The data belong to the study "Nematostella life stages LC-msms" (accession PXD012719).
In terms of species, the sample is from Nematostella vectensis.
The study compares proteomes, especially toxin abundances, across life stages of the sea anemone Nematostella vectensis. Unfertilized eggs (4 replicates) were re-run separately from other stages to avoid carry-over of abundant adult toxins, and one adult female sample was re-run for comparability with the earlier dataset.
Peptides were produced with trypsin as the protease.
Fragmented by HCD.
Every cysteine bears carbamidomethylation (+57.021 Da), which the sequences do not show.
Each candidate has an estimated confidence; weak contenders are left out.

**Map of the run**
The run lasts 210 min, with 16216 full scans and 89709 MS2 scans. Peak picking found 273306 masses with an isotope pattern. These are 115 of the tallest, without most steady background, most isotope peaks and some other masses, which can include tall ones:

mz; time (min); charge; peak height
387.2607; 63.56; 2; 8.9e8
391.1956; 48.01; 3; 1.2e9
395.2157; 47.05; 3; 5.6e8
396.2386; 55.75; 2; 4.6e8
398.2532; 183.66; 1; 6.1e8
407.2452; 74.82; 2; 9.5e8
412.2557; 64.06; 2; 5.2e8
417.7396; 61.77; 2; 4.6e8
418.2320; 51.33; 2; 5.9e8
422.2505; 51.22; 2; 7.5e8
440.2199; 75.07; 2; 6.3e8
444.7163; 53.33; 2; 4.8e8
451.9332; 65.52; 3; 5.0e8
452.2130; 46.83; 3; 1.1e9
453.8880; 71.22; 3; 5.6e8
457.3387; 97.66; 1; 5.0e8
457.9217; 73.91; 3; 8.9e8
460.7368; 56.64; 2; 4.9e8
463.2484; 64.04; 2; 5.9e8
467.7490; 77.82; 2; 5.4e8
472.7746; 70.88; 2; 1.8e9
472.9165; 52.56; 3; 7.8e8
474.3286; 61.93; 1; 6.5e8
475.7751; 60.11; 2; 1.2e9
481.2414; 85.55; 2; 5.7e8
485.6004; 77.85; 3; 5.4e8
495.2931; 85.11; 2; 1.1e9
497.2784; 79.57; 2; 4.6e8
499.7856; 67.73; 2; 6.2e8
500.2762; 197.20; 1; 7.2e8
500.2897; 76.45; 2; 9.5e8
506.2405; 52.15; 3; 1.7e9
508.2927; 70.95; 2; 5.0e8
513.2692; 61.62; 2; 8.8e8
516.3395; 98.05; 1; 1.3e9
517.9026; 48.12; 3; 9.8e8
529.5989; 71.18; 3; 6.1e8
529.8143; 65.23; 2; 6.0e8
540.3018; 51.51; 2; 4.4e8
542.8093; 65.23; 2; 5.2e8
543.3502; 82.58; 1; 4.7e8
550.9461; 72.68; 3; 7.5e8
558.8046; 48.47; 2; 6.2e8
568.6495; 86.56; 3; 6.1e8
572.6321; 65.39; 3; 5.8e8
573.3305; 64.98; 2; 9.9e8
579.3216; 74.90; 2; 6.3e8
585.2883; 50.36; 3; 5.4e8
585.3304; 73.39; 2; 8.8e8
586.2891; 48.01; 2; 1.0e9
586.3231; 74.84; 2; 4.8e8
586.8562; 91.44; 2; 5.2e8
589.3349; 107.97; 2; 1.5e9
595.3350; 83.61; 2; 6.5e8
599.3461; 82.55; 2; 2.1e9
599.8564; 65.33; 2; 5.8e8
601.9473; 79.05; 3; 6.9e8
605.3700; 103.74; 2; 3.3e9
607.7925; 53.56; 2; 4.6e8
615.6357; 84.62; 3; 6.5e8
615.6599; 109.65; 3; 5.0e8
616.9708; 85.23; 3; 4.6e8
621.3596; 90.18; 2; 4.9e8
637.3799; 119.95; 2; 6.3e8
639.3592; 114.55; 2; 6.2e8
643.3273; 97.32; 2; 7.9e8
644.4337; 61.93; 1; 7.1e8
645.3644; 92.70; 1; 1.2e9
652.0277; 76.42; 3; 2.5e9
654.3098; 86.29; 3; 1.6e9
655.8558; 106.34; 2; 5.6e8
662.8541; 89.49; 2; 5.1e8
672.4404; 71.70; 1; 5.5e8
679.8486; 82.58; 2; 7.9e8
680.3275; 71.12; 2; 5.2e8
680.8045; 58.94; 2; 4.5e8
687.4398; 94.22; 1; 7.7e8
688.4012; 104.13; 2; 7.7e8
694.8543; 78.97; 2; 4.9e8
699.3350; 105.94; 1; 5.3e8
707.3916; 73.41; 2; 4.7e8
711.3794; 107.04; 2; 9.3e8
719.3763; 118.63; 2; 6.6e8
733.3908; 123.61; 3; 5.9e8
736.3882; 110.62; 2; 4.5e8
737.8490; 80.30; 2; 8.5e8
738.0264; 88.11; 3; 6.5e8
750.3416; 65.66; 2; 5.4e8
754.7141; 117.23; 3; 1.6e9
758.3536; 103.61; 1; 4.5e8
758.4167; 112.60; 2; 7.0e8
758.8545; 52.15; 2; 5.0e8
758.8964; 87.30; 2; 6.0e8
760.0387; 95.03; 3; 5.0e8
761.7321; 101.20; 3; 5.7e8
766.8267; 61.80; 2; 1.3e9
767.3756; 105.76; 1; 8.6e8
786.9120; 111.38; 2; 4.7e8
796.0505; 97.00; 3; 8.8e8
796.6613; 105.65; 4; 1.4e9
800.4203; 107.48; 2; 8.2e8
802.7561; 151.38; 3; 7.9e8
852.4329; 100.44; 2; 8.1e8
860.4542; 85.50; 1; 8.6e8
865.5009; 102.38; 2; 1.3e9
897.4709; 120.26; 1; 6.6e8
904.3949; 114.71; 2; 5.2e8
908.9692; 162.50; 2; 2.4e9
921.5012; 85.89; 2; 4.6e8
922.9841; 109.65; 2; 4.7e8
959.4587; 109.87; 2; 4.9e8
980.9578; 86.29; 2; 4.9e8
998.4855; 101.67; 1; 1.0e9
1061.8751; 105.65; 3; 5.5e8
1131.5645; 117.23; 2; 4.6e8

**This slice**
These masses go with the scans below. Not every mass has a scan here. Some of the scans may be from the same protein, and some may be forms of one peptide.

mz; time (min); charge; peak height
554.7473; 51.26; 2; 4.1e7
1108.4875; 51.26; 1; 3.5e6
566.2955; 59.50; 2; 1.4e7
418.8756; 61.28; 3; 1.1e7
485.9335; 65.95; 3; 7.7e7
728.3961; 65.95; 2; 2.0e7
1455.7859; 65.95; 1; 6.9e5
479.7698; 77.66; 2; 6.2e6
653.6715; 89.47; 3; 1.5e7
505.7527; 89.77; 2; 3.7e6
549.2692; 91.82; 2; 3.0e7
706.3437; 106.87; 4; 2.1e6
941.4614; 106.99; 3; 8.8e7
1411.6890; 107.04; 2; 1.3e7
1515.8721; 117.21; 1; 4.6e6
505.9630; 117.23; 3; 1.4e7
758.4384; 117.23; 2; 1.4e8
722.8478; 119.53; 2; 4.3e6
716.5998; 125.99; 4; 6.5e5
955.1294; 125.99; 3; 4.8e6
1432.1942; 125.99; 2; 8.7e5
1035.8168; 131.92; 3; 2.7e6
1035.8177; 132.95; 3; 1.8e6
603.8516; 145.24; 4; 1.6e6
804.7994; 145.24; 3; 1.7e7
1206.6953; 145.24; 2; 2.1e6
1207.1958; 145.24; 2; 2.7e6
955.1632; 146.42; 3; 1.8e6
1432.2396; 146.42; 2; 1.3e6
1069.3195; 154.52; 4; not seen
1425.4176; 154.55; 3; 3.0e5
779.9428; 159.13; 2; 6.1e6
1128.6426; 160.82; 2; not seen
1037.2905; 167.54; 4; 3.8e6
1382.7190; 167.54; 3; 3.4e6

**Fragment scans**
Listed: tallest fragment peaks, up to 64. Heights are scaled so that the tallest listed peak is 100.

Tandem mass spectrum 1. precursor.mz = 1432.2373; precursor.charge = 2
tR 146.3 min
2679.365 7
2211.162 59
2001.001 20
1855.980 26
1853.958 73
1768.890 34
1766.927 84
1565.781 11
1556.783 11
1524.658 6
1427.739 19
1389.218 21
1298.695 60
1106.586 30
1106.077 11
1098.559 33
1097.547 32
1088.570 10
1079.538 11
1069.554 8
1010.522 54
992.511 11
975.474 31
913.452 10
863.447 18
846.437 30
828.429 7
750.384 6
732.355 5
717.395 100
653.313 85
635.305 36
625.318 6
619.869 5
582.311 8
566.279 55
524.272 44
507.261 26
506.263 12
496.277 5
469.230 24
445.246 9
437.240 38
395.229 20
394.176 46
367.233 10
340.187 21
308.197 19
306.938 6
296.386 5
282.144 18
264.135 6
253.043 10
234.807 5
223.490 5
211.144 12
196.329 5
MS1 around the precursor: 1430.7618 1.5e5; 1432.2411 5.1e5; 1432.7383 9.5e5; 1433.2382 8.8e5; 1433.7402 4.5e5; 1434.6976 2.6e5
Peptide: SPPIEEPLFSPLEEPLLEEPLLCSK
Match probability: 0.99
From: VWFA domain-containing protein (NEMVEDRAFT_v1g242423, A7S2L7)
Fragment matches: y3 394.176; y4 507.261; y6 717.395; y7 846.437; y8 975.474; y9 1088.570; y11 1298.695; y12 1427.739; y13 1556.783; y15 1766.927; y16 1853.958; y17 2001.001; y19 2211.162; y19++ 1106.077; y23 2679.365; b3 282.144; b4 395.229; b5 524.272; b6 653.313; b8 863.447; b9 1010.522; b10 1097.547; b14 1565.781; y7-H2O 828.429; b3-H2O 264.135; b5-H2O 506.263; b6-H2O 635.305; b7-H2O 732.355; b9-H2O 992.511; b10-H2O 1079.538; a4 367.233; a5 496.277; a6 625.318; a10 1069.554; int PI 211.144; int PPI 308.197; int PIE 340.187; int PPIE 437.240; int PLFS 445.246; int PIEE 469.230; int PPIEE 566.279; int PLLEE 582.311; b10 isotope 1098.559

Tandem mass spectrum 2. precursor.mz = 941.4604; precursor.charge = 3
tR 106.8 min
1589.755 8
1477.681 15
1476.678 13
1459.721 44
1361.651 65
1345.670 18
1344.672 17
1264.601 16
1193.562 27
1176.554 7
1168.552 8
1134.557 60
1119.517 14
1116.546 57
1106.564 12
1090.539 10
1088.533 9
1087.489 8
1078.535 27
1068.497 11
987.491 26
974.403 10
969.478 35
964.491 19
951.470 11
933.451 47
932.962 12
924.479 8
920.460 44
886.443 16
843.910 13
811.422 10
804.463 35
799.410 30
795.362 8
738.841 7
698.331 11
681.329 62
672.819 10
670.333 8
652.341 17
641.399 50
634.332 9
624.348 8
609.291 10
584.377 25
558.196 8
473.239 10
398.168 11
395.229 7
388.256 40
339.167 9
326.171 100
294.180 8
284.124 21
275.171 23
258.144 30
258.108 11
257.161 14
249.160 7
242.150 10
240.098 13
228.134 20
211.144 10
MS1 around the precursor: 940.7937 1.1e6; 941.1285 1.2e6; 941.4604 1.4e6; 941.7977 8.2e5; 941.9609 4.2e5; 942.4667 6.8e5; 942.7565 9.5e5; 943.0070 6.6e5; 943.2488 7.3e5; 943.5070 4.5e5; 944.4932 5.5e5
Peptide: AGVISSHFSTFPLDPADNCYGPVLQK selected as M+2
Match probability: 0.98
From: VWFA domain-containing protein (NEMVEDRAFT_v1g242423, A7S2L7)
Fragment matches: y2 275.171; y3 388.256; y5 584.377; y6 641.399; y7 804.463; y8 964.491; y9 1078.535; y10 1193.562; y11 1264.601; y12 1361.651; y12++ 681.329; y13 1476.678; y13++ 738.841; y14 1589.755; y15++ 843.910; b3 228.134; b7 652.341; b8 799.410; b9 886.443; b10 987.491; b11 1134.557; b14 1459.721; y2-H2O 257.161; y2-NH3 258.144; y12-NH3++ 672.819; b7-H2O 634.332; b10-H2O 969.478; b11-H2O 1116.546; a7 624.348; a11 1106.564; int PL 211.144; int LQ 242.150; int DPA 284.124; int PLD 326.171; int PADN 398.168; int FPLD 473.239; int PADNC 558.196; int PLDPAD 609.291; y13 isotope 1477.681

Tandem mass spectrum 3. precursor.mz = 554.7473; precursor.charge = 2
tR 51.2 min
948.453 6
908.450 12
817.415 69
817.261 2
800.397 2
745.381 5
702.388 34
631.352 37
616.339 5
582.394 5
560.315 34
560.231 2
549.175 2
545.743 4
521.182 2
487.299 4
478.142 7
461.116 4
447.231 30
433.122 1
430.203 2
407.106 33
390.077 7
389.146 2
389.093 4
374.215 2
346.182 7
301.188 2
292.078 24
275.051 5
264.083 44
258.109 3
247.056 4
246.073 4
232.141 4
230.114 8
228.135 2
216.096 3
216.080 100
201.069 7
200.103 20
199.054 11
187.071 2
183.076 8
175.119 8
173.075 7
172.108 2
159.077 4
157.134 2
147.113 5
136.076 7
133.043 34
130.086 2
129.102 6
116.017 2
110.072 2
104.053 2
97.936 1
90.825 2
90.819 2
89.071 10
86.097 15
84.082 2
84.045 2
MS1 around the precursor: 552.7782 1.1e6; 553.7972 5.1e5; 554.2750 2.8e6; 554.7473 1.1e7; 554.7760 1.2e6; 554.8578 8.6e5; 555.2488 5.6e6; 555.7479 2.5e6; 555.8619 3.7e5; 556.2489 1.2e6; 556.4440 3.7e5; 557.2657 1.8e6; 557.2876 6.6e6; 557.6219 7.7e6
Peptide: CMDAAITNGR
Match probability: 0.99
From: VWFA domain-containing protein (NEMVEDRAFT_v1g242423, A7S2L7)
Fragment matches: y1 175.119; y2 232.141; y3 346.182; y4 447.231; y5 560.315; y6 631.352; y7 702.388; y8 817.415; y9 948.453; b2 292.078; b3 407.106; b4 478.142; b5 549.175; y4-NH3 430.203; b3-H2O 389.093; a1 133.043; a2 264.083; a5 521.182; p-H2O++ 545.743; int DA-CO 159.077; int DA 187.071; int TN 216.096; int DAA 258.109; int MDAA 389.146; imm(L/I) 86.097; imm(M) 104.053
Further peaks fit a co-eluting peptide: AQYEEIAQR (2+), giving b2 200.103; y3 374.215; y4 487.299; y5 616.339; y6 745.381; y7 908.450

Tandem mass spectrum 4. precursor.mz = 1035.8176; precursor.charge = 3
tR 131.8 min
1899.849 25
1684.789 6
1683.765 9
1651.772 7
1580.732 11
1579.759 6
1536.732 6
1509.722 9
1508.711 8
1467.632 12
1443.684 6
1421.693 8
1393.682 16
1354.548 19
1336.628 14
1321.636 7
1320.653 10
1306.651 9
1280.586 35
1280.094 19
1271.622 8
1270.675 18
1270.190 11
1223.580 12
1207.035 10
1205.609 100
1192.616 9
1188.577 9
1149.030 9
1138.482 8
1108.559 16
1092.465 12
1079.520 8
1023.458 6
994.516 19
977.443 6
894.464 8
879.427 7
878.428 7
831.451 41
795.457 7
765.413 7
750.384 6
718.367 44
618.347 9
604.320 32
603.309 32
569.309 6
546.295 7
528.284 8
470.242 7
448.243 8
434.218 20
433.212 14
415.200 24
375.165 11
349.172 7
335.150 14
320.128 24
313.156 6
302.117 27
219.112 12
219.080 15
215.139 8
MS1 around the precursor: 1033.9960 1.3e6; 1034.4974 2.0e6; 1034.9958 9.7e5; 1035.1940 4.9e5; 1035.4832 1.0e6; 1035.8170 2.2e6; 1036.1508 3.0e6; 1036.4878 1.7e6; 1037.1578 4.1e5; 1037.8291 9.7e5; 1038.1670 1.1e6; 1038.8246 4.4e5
Peptide: SMTLLFDDRINFDDTDPNYLNGLVCR selected as M+1
Match probability: 0.90
From: VWFA domain-containing protein (NEMVEDRAFT_v1g242423, A7S2L7)
Fragment matches: y2 335.150; y3 434.218; y5 604.320; y6 718.367; y7 831.451; y8 994.516; y9 1108.559; y10 1205.609; y10++ 603.309; y11 1320.653; y12 1421.693; y13 1536.732; y19++ 1149.030; y21++ 1280.094; y22++ 1336.628; y24++ 1443.684; b2 219.080; b3 320.128; b4 433.212; b5 546.295; b9 1079.520; b10 1192.616; b11 1306.651; b14 1683.765; b16 1899.849; y10-NH3 1188.577; b3-H2O 302.117; b4-H2O 415.200; b5-H2O 528.284; int TL 215.139; int PNY 375.165; y21++ isotope 1280.586

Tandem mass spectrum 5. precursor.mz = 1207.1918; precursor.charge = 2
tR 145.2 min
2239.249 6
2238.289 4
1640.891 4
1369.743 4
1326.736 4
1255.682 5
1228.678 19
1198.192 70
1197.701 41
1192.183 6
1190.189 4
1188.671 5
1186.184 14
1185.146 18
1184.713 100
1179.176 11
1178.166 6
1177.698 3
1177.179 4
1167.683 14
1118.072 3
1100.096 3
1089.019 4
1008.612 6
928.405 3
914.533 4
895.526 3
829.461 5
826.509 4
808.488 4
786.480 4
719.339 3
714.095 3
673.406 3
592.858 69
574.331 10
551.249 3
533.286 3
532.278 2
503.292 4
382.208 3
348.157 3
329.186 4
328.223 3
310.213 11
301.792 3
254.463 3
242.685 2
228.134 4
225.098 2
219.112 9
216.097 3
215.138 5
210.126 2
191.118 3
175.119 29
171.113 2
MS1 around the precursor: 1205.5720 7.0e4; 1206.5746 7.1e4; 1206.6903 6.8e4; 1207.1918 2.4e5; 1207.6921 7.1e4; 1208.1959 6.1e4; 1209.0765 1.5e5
Peptide: LTLLGSGLASISDIREIVASQIR selected as M+1
Match probability: 0.99
From: VWFA domain-containing protein (NEMVEDRAFT_v1g242423, A7S2L7)
Fragment matches: y1 175.119; y4 503.292; y5 574.331; y6 673.406; y7 786.480; y10 1184.713; y15++ 829.461; y17++ 914.533; b2 215.138; b3 328.223; b9 826.509; b13 1228.678; b22 2238.289; y10-NH3 1167.683; y12-NH3 1369.743; y15-NH3 1640.891; b3-H2O 310.213; b9-H2O 808.488; b10-H2O 895.526; b11-H2O 1008.612; p-H2O++ 1197.701; p-NH3++ 1198.192; int LG 171.113; int SQ 216.097

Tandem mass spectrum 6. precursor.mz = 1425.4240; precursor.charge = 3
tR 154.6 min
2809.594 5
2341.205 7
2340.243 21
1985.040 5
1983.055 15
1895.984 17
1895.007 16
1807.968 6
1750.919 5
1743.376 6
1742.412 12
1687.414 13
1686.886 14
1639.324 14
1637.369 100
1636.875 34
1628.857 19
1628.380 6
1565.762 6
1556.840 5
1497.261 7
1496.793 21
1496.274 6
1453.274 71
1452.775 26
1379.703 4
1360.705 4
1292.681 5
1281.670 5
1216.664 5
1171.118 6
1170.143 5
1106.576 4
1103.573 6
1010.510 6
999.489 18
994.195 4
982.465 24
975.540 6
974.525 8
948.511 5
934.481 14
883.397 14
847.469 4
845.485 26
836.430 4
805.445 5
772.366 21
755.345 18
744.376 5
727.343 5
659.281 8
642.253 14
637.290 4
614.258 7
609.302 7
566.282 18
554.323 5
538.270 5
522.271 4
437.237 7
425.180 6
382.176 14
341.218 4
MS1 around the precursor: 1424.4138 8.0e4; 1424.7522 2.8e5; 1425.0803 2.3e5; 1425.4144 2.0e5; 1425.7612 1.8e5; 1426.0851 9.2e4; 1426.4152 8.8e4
Peptide: AYFYNIQVPLASPPIEEPLFSPLEEPLLEEPLLCSKK selected as M+3
Match probability: 0.90
From: VWFA domain-containing protein (NEMVEDRAFT_v1g242423, A7S2L7)
Fragment matches: y4 522.271; y7 845.485; y8 974.525; y9 1103.573; y10 1216.664; y16 1895.007; y20++ 1170.143; y25++ 1452.775; y26++ 1496.274; y29++ 1636.875; b3 382.176; b5 659.281; b6 772.366; b8 999.489; y29-NH3++ 1628.380; b5-NH3 642.253; b6-NH3 755.345; b7-NH3 883.397; b8-NH3 982.465; a6 744.376; int IQV 341.218; int FYN 425.180; int PPIE 437.237; int PPIEE 566.282; y25++ isotope 1453.274; y29++ isotope 1637.369

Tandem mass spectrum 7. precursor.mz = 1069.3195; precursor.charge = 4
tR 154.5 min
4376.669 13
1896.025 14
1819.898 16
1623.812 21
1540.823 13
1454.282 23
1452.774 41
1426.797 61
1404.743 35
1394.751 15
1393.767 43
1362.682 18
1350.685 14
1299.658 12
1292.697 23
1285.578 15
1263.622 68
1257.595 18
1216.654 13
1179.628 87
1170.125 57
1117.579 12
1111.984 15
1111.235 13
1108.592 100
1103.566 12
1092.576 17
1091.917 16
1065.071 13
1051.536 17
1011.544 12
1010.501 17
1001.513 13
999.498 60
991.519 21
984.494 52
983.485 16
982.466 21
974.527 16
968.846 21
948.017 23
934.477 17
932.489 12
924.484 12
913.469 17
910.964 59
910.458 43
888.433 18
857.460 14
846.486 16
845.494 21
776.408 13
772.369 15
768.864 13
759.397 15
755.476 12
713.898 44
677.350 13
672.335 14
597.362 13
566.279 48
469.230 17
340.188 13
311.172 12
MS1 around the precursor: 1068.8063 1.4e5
Peptide: AYFYNIQVPLASPPIEEPLFSPLEEPLLEEPLLCSKK selected as M+3
Match probability: 0.90
From: VWFA domain-containing protein (NEMVEDRAFT_v1g242423, A7S2L7)
Fragment matches: y7 845.494; y8 974.527; y9 1103.566; y10 1216.654; y12 1426.797; y12++ 713.898; y16++ 948.017; y17++ 991.519; y18++ 1065.071; y20++ 1170.125; y25++ 1452.774; y25+++ 968.846; b6 772.369; b8 999.498; b8-NH3 982.466; b11-NH3 1263.622; b12-NH3 1350.685; int PIE 340.188; int PIEE 469.230; int PPIEE 566.279

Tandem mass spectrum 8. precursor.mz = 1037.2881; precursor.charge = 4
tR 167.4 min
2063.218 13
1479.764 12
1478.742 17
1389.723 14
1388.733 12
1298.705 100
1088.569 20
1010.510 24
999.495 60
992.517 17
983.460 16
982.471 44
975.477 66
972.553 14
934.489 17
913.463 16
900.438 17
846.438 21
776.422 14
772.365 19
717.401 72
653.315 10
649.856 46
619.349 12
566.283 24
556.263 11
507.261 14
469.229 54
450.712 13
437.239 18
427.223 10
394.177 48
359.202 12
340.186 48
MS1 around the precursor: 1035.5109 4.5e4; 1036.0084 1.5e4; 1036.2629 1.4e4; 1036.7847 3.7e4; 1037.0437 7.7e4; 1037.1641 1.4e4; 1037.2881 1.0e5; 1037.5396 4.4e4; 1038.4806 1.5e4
Peptide: AYFYNIQVPLASPPIEEPLFSPLEEPLLEEPLLCSK selected as M+3
Match probability: 0.90
From: VWFA domain-containing protein (NEMVEDRAFT_v1g242423, A7S2L7)
Fragment matches: y3 394.177; y4 507.261; y6 717.401; y6++ 359.202; y7 846.438; y8 975.477; y9 1088.569; y11 1298.705; y11++ 649.856; y24++ 1388.733; b6 772.365; b8 999.495; b8-NH3 982.471; int PIE 340.186; int PPIE 437.239; int PIEE 469.229; int PPIEE 566.283

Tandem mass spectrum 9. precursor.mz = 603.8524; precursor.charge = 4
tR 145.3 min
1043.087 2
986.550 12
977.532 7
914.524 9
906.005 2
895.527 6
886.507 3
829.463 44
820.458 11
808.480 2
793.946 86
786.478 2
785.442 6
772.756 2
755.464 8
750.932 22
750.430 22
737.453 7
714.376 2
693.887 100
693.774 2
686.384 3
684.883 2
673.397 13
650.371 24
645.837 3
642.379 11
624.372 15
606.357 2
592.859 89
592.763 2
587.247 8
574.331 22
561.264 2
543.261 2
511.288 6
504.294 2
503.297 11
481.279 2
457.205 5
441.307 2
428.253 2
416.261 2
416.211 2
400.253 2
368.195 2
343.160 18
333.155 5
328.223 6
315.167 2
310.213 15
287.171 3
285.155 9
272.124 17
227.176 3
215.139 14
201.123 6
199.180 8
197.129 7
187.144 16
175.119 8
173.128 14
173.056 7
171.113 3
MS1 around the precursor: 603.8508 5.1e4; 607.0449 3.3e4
Peptide: LTLLGSGLASISDIREIVASQIR
Match probability: 0.99
From: VWFA domain-containing protein (NEMVEDRAFT_v1g242423, A7S2L7)
Fragment matches: y1 175.119; y3 416.261; y4 503.297; y5 574.331; y6 673.397; y7 786.478; y10++ 592.859; y11++ 650.371; y12++ 693.887; y13++ 750.430; y14++ 793.946; y15++ 829.463; y17++ 914.524; y19++ 986.550; y20++ 1043.087; b2 215.139; b3 328.223; b4 441.307; b7 642.379; b8 755.464; y12-H2O++ 684.883; y15-H2O++ 820.458; y17-NH3++ 906.005; y19-H2O++ 977.532; b2-H2O 197.129; b3-H2O 310.213; b7-H2O 624.372; b8-H2O 737.453; b10-H2O 895.527; a2 187.144; int LG 171.113; int SI-CO 173.128; int LL-CO 199.180; int SI 201.123; int LL 227.176; int LGSG 315.167; y13++ isotope 750.932

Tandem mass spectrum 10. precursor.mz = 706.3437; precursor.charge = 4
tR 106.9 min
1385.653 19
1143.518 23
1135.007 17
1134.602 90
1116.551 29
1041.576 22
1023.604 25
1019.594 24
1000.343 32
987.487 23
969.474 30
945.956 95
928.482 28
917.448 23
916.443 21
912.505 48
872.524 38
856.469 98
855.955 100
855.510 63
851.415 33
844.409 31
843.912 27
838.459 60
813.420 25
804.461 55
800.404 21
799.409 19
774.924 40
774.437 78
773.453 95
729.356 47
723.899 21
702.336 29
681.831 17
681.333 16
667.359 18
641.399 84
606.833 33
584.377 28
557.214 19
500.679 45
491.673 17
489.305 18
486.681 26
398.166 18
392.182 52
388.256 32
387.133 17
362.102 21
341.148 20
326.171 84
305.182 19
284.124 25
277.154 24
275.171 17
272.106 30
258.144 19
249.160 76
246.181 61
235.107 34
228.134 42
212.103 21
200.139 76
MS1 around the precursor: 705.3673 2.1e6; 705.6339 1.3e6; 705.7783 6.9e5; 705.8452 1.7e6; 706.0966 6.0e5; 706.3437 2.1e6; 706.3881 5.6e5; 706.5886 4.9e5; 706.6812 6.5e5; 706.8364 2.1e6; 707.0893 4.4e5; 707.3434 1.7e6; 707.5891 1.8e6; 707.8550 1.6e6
Peptide: AGVISSHFSTFPLDPADNCYGPVLQK selected as M+2
Match probability: 0.65
Runners-up: AGVISSHFSTFPLDPADN[+0.9840]CYGPVLQK selected as M+1 (confidence 0.20)
From: VWFA domain-containing protein (NEMVEDRAFT_v1g242423, A7S2L7)
Fragment matches (top candidate): y2 275.171; y3 388.256; y5 584.377; y6 641.399; y7 804.461; y12++ 681.333; y15++ 843.912; y16++ 917.448; b3 228.134; b8 799.409; b10 987.487; y2-NH3 258.144; b10-H2O 969.474; b11-H2O 1116.551; a3 200.139; int DPA 284.124; int PLD 326.171; int PADN 398.166; y12++ isotope 681.831; y15++ isotope 844.409

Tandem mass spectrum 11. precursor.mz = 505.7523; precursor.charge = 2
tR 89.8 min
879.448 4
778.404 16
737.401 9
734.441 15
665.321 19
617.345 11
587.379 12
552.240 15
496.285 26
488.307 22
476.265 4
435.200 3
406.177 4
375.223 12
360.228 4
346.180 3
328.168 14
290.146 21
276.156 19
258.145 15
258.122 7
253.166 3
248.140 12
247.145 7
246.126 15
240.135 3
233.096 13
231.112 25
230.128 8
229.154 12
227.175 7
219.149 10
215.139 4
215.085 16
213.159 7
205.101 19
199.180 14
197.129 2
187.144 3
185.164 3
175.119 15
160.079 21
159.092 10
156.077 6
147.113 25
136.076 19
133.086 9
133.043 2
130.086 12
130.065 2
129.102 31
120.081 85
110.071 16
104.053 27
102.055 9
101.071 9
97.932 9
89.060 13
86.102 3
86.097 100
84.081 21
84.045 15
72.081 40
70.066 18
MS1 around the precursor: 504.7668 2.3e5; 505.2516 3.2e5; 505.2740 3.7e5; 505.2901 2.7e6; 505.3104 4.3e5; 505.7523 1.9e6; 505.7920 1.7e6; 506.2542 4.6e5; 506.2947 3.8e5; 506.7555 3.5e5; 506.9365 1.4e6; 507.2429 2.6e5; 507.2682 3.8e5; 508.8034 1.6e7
Peptide: MTLLFDDR
Match probability: 0.99
From: VWFA domain-containing protein (NEMVEDRAFT_v1g242423, A7S2L7)
Fragment matches: y1 175.119; y2 290.146; y4 552.240; y5 665.321; y6 778.404; y7 879.448; b2 233.096; b3 346.180; b2-H2O 215.085; b3-H2O 328.168; a2 205.101; imm(L/I) 86.097; imm(M) 104.053; imm(F) 120.081

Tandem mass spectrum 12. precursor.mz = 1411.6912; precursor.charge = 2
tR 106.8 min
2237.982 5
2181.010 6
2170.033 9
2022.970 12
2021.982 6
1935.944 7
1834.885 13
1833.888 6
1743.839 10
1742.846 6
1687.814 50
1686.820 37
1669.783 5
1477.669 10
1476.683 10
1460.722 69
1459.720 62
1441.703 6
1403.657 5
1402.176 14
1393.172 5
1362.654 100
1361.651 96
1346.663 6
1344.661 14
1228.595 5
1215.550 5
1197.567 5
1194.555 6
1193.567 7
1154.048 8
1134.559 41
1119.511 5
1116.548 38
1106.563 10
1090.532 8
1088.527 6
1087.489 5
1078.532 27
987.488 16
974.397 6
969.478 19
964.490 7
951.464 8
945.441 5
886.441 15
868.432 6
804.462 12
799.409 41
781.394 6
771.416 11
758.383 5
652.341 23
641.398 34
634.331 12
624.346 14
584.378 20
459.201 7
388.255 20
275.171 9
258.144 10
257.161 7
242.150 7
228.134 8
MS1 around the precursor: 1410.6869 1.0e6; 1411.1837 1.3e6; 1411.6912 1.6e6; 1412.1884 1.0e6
Peptide: AGVISSHFSTFPLDPADNCYGPVLQK selected as M+2
Match probability: 0.99
From: VWFA domain-containing protein (NEMVEDRAFT_v1g242423, A7S2L7)
Fragment matches: y2 275.171; y3 388.255; y5 584.378; y6 641.398; y7 804.462; y8 964.490; y9 1078.532; y10 1193.567; y12 1361.651; y13 1476.683; y15 1686.820; y16 1833.888; y24++ 1346.663; b3 228.134; b7 652.341; b8 799.409; b9 886.441; b10 987.488; b11 1134.559; b14 1459.720; b17 1742.846; y2-H2O 257.161; y2-NH3 258.144; y15-NH3 1669.783; b7-H2O 634.331; b8-H2O 781.394; b9-H2O 868.432; b10-H2O 969.478; b11-H2O 1116.548; b14-H2O 1441.703; a7 624.346; a8 771.416; a11 1106.563; p-NH3++ 1402.176; int LQ 242.150; int SSHF 459.201; y12 isotope 1362.654; b14 isotope 1460.722; y15 isotope 1687.814; b17 isotope 1743.839; y16 isotope 1834.885

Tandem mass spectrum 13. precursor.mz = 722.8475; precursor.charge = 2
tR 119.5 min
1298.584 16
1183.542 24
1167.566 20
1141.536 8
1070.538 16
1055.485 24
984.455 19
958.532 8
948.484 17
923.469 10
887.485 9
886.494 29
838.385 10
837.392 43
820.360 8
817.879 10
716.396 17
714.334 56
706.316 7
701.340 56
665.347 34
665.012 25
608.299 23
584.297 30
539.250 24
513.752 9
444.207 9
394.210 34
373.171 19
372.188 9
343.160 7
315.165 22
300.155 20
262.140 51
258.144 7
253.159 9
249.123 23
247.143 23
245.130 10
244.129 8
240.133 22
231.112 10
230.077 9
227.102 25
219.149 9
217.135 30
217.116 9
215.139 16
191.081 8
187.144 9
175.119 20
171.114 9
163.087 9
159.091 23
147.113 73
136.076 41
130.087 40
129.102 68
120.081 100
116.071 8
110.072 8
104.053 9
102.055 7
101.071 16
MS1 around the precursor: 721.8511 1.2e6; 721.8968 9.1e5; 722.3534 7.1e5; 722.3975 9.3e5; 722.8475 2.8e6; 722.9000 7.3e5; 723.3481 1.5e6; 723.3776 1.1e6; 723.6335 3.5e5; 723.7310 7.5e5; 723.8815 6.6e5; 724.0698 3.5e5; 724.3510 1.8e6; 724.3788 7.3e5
Peptide: [+43.0058]-FLDRFDFAQDK
Match probability: 0.85
From: VWFA domain-containing protein (NEMVEDRAFT_v1g242423, A7S2L7)
Fragment matches: y1 147.113; y2 262.140; y5 608.299; y8++ 513.752; y9 1141.536; b1 191.081; b6 837.392; b7 984.455; b8 1055.485; b9 1183.542; b10 1298.584; y1-H2O 129.102; y1-NH3 130.087; y2-H2O 244.129; y3-H2O 372.188; y3-NH3 373.171; y4-NH3 444.207; y6-NH3 706.316; b6-NH3 820.360; a1 163.087; p-NH3++ 714.334; imm(Q) 101.071; imm(F) 120.081

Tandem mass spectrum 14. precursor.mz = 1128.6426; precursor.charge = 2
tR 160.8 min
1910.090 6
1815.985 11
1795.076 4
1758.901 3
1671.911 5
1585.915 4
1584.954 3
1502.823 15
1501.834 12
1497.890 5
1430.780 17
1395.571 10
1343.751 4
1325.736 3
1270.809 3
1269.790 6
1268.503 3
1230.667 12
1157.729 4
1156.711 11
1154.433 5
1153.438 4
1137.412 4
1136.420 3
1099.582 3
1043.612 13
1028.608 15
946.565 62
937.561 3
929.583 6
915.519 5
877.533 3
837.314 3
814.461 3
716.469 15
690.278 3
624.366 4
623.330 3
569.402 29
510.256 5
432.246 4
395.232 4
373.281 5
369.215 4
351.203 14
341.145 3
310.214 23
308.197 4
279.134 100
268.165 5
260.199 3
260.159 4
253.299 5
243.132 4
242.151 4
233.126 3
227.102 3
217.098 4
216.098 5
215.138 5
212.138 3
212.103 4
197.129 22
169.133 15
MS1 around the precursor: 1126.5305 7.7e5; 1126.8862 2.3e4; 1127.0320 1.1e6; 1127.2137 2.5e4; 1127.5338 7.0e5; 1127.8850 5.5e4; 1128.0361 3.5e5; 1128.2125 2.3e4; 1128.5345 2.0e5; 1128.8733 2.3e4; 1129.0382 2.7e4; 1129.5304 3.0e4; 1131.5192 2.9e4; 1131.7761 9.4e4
Peptide: LTLLGSGLASISDIREIVASQI
Match probability: 0.99
From: VWFA domain-containing protein (NEMVEDRAFT_v1g242423, A7S2L7)
Fragment matches: y2 260.159; y8 915.519; y9 1028.608; y11 1230.667; y12 1343.751; y13 1430.780; y14 1501.834; y16 1671.911; y18 1815.985; b2 215.138; b15 1497.890; b19 1910.090; y2-H2O 242.151; y2-NH3 243.132; y12-H2O 1325.736; b2-H2O 197.129; b3-H2O 310.214; b7-H2O 624.366

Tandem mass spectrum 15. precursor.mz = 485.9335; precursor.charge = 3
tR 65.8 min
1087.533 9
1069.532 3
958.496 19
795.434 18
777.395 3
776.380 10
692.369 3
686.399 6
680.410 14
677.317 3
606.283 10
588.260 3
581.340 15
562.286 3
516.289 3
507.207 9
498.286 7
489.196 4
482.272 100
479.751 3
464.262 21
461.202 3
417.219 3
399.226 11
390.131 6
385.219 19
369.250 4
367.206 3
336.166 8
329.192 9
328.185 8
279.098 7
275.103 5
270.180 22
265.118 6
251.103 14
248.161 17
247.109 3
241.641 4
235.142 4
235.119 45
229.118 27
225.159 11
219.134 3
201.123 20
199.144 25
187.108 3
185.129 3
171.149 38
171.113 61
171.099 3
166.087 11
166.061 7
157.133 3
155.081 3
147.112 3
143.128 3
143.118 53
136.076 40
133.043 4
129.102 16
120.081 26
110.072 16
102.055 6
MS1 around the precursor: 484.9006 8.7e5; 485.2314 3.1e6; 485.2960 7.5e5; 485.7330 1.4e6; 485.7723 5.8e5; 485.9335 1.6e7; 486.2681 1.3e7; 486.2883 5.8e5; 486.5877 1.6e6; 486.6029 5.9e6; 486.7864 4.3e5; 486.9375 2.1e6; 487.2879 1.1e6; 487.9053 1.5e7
Peptide: VAVVEYDVVPHTK
Match probability: 0.99
From: VWFA domain-containing protein (NEMVEDRAFT_v1g242423, A7S2L7)
Fragment matches: y1 147.112; y2 248.161; y3 385.219; y4 482.272; y4++ 241.641; y5 581.340; y6 680.410; y7 795.434; y8 958.496; y8++ 479.751; y9 1087.533; b2 171.113; b3 270.180; b4 369.250; b5 498.286; b7 776.380; y1-H2O 129.102; y3-H2O 367.206; y4-H2O 464.262; y9-H2O 1069.532; a2 143.118; int VV-CO 171.149; int VV 199.144; int VE-CO 201.123; int VE 229.118; int PH 235.119; int YD-CO 251.103; int YD 279.098; int VVE 328.185; int PHT 336.166; int AVVE 399.226; int VEYD 507.207; imm(E) 102.055; imm(H) 110.072; imm(Y) 136.076

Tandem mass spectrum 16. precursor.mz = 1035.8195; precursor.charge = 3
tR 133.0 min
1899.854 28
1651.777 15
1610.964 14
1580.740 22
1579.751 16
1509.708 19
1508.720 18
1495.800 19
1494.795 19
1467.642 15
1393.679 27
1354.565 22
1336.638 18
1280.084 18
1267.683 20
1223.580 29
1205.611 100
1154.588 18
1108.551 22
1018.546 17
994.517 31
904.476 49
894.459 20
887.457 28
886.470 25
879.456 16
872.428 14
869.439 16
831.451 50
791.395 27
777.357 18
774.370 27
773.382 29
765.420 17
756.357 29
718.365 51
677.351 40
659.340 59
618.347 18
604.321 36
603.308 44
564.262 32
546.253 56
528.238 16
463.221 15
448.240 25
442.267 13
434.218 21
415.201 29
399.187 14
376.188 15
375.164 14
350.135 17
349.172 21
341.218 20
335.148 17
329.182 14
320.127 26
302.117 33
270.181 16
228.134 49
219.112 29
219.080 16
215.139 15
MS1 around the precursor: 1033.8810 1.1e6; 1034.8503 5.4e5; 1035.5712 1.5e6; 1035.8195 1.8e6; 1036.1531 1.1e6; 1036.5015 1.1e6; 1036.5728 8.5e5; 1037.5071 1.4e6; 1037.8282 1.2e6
Peptide: SMTLLFDDRINFDDTDPNYLNGLVCR selected as M+1
Match probability: 0.90
From: VWFA domain-containing protein (NEMVEDRAFT_v1g242423, A7S2L7)
Fragment matches: y2 335.148; y3 434.218; y5 604.321; y6 718.365; y7 831.451; y8 994.517; y9 1108.551; y10 1205.611; y10++ 603.308; y21++ 1280.084; y22++ 1336.638; b2 219.080; b3 320.127; b16 1899.854; b3-H2O 302.117; b4-H2O 415.201; int GLV 270.181; int PNY 375.164; int LFD 376.188

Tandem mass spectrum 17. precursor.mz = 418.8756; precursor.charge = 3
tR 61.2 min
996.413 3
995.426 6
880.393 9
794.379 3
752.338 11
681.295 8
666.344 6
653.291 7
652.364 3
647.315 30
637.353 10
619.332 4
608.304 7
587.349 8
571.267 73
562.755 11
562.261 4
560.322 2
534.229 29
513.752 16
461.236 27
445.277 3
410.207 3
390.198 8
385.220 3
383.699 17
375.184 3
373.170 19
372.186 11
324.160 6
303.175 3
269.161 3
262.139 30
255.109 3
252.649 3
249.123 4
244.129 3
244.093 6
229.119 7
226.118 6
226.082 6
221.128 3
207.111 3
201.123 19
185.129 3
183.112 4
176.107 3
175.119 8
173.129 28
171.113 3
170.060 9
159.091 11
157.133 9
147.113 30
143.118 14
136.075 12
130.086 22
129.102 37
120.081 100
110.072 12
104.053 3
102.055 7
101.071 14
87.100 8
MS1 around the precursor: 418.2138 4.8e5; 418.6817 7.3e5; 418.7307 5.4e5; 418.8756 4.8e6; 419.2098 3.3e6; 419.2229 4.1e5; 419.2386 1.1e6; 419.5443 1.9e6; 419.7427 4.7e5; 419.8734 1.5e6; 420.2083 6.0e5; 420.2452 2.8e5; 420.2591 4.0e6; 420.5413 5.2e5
Relative to scan 13, the neutral mass is about 190.08 Da lighter. The peaks in common include scan 13's y1, y2, y5 and y8++. Shifted by that mass: scan 13's b6 to 647.315 (b5 here), b7 to 794.379 (b6 here).
Peptide: LDRFDFAQDK
Match probability: 0.99
From: VWFA domain-containing protein (NEMVEDRAFT_v1g242423, A7S2L7)
Fragment matches: y1 147.113; y2 262.139; y3 390.198; y4 461.236; y5 608.304; y8++ 513.752; y9++ 571.267; b2 229.119; b3 385.220; b5 647.315; b5++ 324.160; b6 794.379; y1-H2O 129.102; y1-NH3 130.086; y2-H2O 244.129; y3-H2O 372.186; y3-NH3 373.170; y9-H2O++ 562.261; y9-NH3++ 562.755; a2 201.123; int QD 244.093; int DRFD 534.229; imm(Q) 101.071; imm(F) 120.081

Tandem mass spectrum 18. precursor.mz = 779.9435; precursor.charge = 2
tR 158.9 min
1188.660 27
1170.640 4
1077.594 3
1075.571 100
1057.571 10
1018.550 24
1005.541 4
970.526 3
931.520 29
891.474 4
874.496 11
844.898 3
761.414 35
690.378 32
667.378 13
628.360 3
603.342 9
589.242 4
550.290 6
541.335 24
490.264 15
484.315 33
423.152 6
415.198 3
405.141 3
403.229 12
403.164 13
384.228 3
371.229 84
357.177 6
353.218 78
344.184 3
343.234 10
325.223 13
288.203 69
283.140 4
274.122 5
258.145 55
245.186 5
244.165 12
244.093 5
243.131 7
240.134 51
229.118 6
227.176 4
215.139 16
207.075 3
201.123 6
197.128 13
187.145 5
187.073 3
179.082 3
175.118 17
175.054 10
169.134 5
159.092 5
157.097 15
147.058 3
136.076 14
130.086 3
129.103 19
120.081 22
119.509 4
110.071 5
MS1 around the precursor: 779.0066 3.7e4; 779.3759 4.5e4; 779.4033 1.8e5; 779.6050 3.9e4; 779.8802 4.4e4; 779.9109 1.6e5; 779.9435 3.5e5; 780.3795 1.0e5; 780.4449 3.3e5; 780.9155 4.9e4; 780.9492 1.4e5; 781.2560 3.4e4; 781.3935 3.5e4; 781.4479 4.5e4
Peptide: [+43.0058]-LTLLGSGLASISDIR
Match probability: 0.90
From: VWFA domain-containing protein (NEMVEDRAFT_v1g242423, A7S2L7)
Fragment matches: y1 175.118; y2 288.203; y3 403.229; y4 490.264; y5 603.342; y6 690.378; y7 761.414; y8 874.496; y9 931.520; y10 1018.550; y11 1075.571; y12 1188.660; b1 157.097; b2 258.145; b3 371.229; b4 484.315; b5 541.335; b6 628.360; y11-H2O 1057.571; y12-H2O 1170.640; b2-H2O 240.134; b3-H2O 353.218; b7-H2O 667.378; a1 129.103; a3 343.234; int TL-CO 187.145; int TL-H2O 197.128; int SI 201.123; int TL 215.139; int LL 227.176; int DI 229.118

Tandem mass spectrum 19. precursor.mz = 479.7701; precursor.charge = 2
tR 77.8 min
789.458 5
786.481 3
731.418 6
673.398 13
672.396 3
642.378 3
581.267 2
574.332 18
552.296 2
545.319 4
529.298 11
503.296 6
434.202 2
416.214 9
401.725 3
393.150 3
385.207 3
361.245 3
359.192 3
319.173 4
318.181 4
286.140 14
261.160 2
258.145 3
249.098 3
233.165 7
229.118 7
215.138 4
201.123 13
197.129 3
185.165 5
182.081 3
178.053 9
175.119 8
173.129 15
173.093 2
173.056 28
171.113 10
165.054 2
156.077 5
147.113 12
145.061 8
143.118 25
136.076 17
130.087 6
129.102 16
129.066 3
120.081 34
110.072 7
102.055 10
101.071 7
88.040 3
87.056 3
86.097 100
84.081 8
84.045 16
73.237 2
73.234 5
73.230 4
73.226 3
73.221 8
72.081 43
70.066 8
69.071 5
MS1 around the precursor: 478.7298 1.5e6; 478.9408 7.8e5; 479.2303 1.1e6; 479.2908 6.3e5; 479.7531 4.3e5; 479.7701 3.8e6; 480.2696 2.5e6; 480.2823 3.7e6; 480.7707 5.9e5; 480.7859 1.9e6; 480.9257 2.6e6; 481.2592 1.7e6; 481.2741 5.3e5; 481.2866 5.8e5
Against scan 9, the neutral mass is about 1453.85 Da lighter. Shared peaks include scan 9's y1, y4, y5, y6 and y7.
Peptide: [+43.0058]-EIVASQIR
Match probability: 0.90
From: VWFA domain-containing protein (NEMVEDRAFT_v1g242423, A7S2L7)
Fragment matches: y1 175.119; y4 503.296; y5 574.332; y6 673.398; y7 786.481; b1 173.056; b2 286.140; b3 385.207; a1 145.061; a2 258.145; int VA-CO 143.118; int VA 171.113; imm(V) 72.081; imm(E-H2O) 84.045; imm(L/I) 86.097; imm(Q) 101.071; imm(E) 102.055

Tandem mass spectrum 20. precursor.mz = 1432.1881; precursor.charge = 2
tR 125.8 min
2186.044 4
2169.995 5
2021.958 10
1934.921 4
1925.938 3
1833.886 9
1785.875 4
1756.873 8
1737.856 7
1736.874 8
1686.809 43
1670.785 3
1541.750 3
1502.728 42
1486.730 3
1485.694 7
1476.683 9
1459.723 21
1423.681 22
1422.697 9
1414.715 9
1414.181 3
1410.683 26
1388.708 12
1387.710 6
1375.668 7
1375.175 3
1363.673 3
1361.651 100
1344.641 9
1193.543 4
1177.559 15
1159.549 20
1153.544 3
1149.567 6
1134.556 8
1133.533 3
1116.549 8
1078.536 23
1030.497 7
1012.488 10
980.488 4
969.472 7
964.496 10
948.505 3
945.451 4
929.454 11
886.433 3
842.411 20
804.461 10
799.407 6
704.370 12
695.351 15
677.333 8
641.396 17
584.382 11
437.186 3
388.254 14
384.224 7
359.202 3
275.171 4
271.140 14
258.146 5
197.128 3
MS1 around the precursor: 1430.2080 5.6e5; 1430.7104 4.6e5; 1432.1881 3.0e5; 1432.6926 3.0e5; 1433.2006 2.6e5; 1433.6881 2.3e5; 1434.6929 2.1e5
Peptide: [+43.0058]-AGVISSHFSTFPLDPADNCYGPVLQK
Match probability: 0.90
From: VWFA domain-containing protein (NEMVEDRAFT_v1g242423, A7S2L7)
Fragment matches: y2 275.171; y3 388.254; y5 584.382; y6 641.396; y7 804.461; y8 964.496; y9 1078.536; y10 1193.543; y12 1361.651; y13 1476.683; y15 1686.809; y16 1833.886; y17 1934.921; y18 2021.958; y20++ 1153.544; y25++ 1375.175; b3 271.140; b4 384.224; b7 695.351; b8 842.411; b9 929.454; b10 1030.497; b11 1177.559; b13 1387.710; b14 1502.728; b16 1670.785; b17 1785.875; y2-NH3 258.146; y12-NH3 1344.641; b7-H2O 677.333; b10-H2O 1012.488; b11-H2O 1159.549; a11 1149.567; p-NH3++ 1423.681; int PV 197.128; y25++ isotope 1375.668

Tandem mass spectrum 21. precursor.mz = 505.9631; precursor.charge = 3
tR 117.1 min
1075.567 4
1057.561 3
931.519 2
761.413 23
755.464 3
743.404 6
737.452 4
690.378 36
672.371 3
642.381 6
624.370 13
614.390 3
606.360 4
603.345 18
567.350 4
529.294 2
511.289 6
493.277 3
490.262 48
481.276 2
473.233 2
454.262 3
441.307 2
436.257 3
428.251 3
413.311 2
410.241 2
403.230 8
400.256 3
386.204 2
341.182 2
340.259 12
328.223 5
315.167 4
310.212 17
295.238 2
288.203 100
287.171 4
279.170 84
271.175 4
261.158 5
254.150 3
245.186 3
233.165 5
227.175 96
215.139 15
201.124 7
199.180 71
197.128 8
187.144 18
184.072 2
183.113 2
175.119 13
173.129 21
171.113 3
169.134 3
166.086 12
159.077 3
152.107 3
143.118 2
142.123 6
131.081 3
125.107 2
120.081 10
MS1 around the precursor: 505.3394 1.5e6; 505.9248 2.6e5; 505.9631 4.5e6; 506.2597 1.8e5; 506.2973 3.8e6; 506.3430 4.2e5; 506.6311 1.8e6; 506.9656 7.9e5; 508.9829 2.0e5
Relative to scan 18, this peptide measures about 43.00 Da lighter. Shared peaks include that scan's y2, y3, y4, y5, y6, y7, y9 and y11. Shifted by that mass: that scan's b2 to 215.139, b3 to 328.223, b4 to 441.307.
Peptide: LTLLGSGLASISDIR
Match probability: 0.99
From: VWFA domain-containing protein (NEMVEDRAFT_v1g242423, A7S2L7)
Fragment matches: y1 175.119; y2 288.203; y3 403.230; y4 490.262; y5 603.345; y6 690.378; y7 761.413; y9 931.519; y11 1075.567; b2 215.139; b3 328.223; b4 441.307; b7 642.381; b8 755.464; y2-NH3 271.175; y3-NH3 386.204; y4-NH3 473.233; y6-H2O 672.371; y7-H2O 743.404; y11-H2O 1057.561; b2-H2O 197.128; b3-H2O 310.212; b6-H2O 567.350; b7-H2O 624.370; b8-H2O 737.452; a2 187.144; a4 413.311; a7 614.390; int AS-CO 131.081; int LG-CO 143.118; int AS 159.077; int LG 171.113; int SI-CO 173.129; int SI-H2O 183.113; int LL-CO 199.180; int SI 201.124; int LL 227.175; int LGSG 315.167

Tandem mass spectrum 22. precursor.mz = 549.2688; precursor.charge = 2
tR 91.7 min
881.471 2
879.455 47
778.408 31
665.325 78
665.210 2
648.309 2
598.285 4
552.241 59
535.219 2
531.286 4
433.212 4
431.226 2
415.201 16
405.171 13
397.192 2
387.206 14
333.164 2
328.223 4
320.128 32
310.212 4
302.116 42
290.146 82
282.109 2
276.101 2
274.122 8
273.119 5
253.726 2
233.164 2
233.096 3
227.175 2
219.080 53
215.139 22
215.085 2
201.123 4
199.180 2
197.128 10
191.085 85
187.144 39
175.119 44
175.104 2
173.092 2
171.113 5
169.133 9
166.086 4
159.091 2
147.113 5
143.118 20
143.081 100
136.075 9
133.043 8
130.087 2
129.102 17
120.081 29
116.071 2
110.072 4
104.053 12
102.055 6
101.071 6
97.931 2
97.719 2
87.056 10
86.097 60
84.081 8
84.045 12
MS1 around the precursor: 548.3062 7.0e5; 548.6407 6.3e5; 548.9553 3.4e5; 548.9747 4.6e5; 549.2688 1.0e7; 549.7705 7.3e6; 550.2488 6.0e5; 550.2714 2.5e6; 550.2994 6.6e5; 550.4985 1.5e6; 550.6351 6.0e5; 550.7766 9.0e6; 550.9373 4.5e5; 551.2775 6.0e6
Compared with scan 11, this peptide measures about 87.03 Da heavier. Shared peaks include that scan's y1, y2, y4, y5, y6 and y7. Shifted by that mass: scan 11's b2 to 320.128 (b3 here), b3 to 433.212 (b4 here).
Peptide: SMTLLFDDR
Match probability: 0.99
From: VWFA domain-containing protein (NEMVEDRAFT_v1g242423, A7S2L7)
Fragment matches: y1 175.119; y2 290.146; y3 405.171; y4 552.241; y5 665.325; y5++ 333.164; y6 778.408; y7 879.455; b2 219.080; b3 320.128; b4 433.212; y2-NH3 273.119; y4-NH3 535.219; y7-H2O++ 431.226; b3-H2O 302.116; b4-H2O 415.201; a2 191.085; int TL-CO 187.144; int TL-H2O 197.128; int LL-CO 199.180; int MT-H2O 215.085; int TL 215.139; int LL 227.175; int MT 233.096; int TLL-H2O 310.212; int TLL 328.223; imm(L/I) 86.097; imm(M) 104.053; imm(F) 120.081

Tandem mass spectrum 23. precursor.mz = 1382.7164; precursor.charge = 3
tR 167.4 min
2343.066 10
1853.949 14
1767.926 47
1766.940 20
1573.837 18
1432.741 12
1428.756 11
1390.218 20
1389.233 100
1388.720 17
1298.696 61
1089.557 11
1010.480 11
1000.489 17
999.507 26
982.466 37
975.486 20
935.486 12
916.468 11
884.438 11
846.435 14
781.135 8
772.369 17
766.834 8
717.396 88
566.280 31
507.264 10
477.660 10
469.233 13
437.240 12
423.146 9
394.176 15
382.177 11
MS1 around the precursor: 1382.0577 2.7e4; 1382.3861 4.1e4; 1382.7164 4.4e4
Peptide: AYFYNIQVPLASPPIEEPLFSPLEEPLLEEPLLCSK selected as M+3
Match probability: 0.85
Runners-up: AYFYNIQ[+0.9840]VPLASPPIEEPLFSPLEEPLLEEPLLCSK selected as M+2 (confidence 0.05)
From: VWFA domain-containing protein (NEMVEDRAFT_v1g242423, A7S2L7)
Fragment matches (top candidate): y3 394.176; y4 507.264; y6 717.396; y7 846.435; y8 975.486; y11 1298.696; y15 1766.940; y16 1853.949; y24++ 1388.720; b3 382.177; b6 772.369; b8 999.507; b8-NH3 982.466; int PPIE 437.240; int PIEE 469.233; int PPIEE 566.280; y24++ isotope 1389.233

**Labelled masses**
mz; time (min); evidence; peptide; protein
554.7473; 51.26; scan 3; CMDAAITNGR; VWFA domain-containing protein (A7S2L7)
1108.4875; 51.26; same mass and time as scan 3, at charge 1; CMDAAITNGR; VWFA domain-containing protein (A7S2L7)
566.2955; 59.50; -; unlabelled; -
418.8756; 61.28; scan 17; LDRFDFAQDK; VWFA domain-containing protein (A7S2L7)
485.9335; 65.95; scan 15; VAVVEYDVVPHTK; VWFA domain-containing protein (A7S2L7)
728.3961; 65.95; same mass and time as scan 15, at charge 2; VAVVEYDVVPHTK; VWFA domain-containing protein (A7S2L7)
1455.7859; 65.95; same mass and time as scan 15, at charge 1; VAVVEYDVVPHTK; VWFA domain-containing protein (A7S2L7)
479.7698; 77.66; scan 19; [+43.0058]-EIVASQIR; VWFA domain-containing protein (A7S2L7)
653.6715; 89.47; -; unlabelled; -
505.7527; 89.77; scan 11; MTLLFDDR; VWFA domain-containing protein (A7S2L7)
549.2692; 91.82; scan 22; SMTLLFDDR; VWFA domain-containing protein (A7S2L7)
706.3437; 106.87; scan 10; AGVISSHFSTFPLDPADNCYGPVLQK selected as M+2 (uncertain); VWFA domain-containing protein (A7S2L7)
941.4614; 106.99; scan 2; AGVISSHFSTFPLDPADNCYGPVLQK selected as M+2; VWFA domain-containing protein (A7S2L7)
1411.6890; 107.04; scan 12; AGVISSHFSTFPLDPADNCYGPVLQK selected as M+2; VWFA domain-containing protein (A7S2L7)
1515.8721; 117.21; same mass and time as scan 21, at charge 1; LTLLGSGLASISDIR; VWFA domain-containing protein (A7S2L7)
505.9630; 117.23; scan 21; LTLLGSGLASISDIR; VWFA domain-containing protein (A7S2L7)
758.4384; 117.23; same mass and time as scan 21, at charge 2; LTLLGSGLASISDIR; VWFA domain-containing protein (A7S2L7)
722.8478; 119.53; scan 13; [+43.0058]-FLDRFDFAQDK; VWFA domain-containing protein (A7S2L7)
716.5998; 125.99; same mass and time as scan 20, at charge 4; [+43.0058]-AGVISSHFSTFPLDPADNCYGPVLQK; VWFA domain-containing protein (A7S2L7)
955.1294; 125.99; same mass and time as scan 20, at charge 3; [+43.0058]-AGVISSHFSTFPLDPADNCYGPVLQK; VWFA domain-containing protein (A7S2L7)
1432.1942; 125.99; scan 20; [+43.0058]-AGVISSHFSTFPLDPADNCYGPVLQK; VWFA domain-containing protein (A7S2L7)
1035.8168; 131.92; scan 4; SMTLLFDDRINFDDTDPNYLNGLVCR selected as M+1; VWFA domain-containing protein (A7S2L7)
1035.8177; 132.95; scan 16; SMTLLFDDRINFDDTDPNYLNGLVCR selected as M+1; VWFA domain-containing protein (A7S2L7)
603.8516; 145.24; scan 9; LTLLGSGLASISDIREIVASQIR; VWFA domain-containing protein (A7S2L7)
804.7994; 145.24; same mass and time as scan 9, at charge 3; LTLLGSGLASISDIREIVASQIR; VWFA domain-containing protein (A7S2L7)
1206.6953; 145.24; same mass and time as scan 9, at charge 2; LTLLGSGLASISDIREIVASQIR; VWFA domain-containing protein (A7S2L7)
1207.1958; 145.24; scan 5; LTLLGSGLASISDIREIVASQIR selected as M+1; VWFA domain-containing protein (A7S2L7)
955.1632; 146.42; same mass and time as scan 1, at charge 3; SPPIEEPLFSPLEEPLLEEPLLCSK; VWFA domain-containing protein (A7S2L7)
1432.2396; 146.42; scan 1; SPPIEEPLFSPLEEPLLEEPLLCSK; VWFA domain-containing protein (A7S2L7)
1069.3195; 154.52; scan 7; AYFYNIQVPLASPPIEEPLFSPLEEPLLEEPLLCSKK selected as M+3; VWFA domain-containing protein (A7S2L7)
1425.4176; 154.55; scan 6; AYFYNIQVPLASPPIEEPLFSPLEEPLLEEPLLCSKK selected as M+3; VWFA domain-containing protein (A7S2L7)
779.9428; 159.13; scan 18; [+43.0058]-LTLLGSGLASISDIR; VWFA domain-containing protein (A7S2L7)
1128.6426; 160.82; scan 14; LTLLGSGLASISDIREIVASQI; VWFA domain-containing protein (A7S2L7)
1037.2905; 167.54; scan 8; AYFYNIQVPLASPPIEEPLFSPLEEPLLEEPLLCSK selected as M+3; VWFA domain-containing protein (A7S2L7)
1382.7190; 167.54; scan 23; AYFYNIQVPLASPPIEEPLFSPLEEPLLEEPLLCSK selected as M+3; VWFA domain-containing protein (A7S2L7)

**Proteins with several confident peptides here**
- Scans 1, 2, 3, 4, 5, 6, 7, 8, 9, 10, 11, 12, 13, 14, 15, 16, 17, 18, 19, 20, 21, 22 and 23: 15 peptides of VWFA domain-containing protein (NEMVEDRAFT_v1g242423, A7S2L7). These scans cover residues 81-116, 131-156, 173-209, 237-247 and 250-285 of its 398 residues.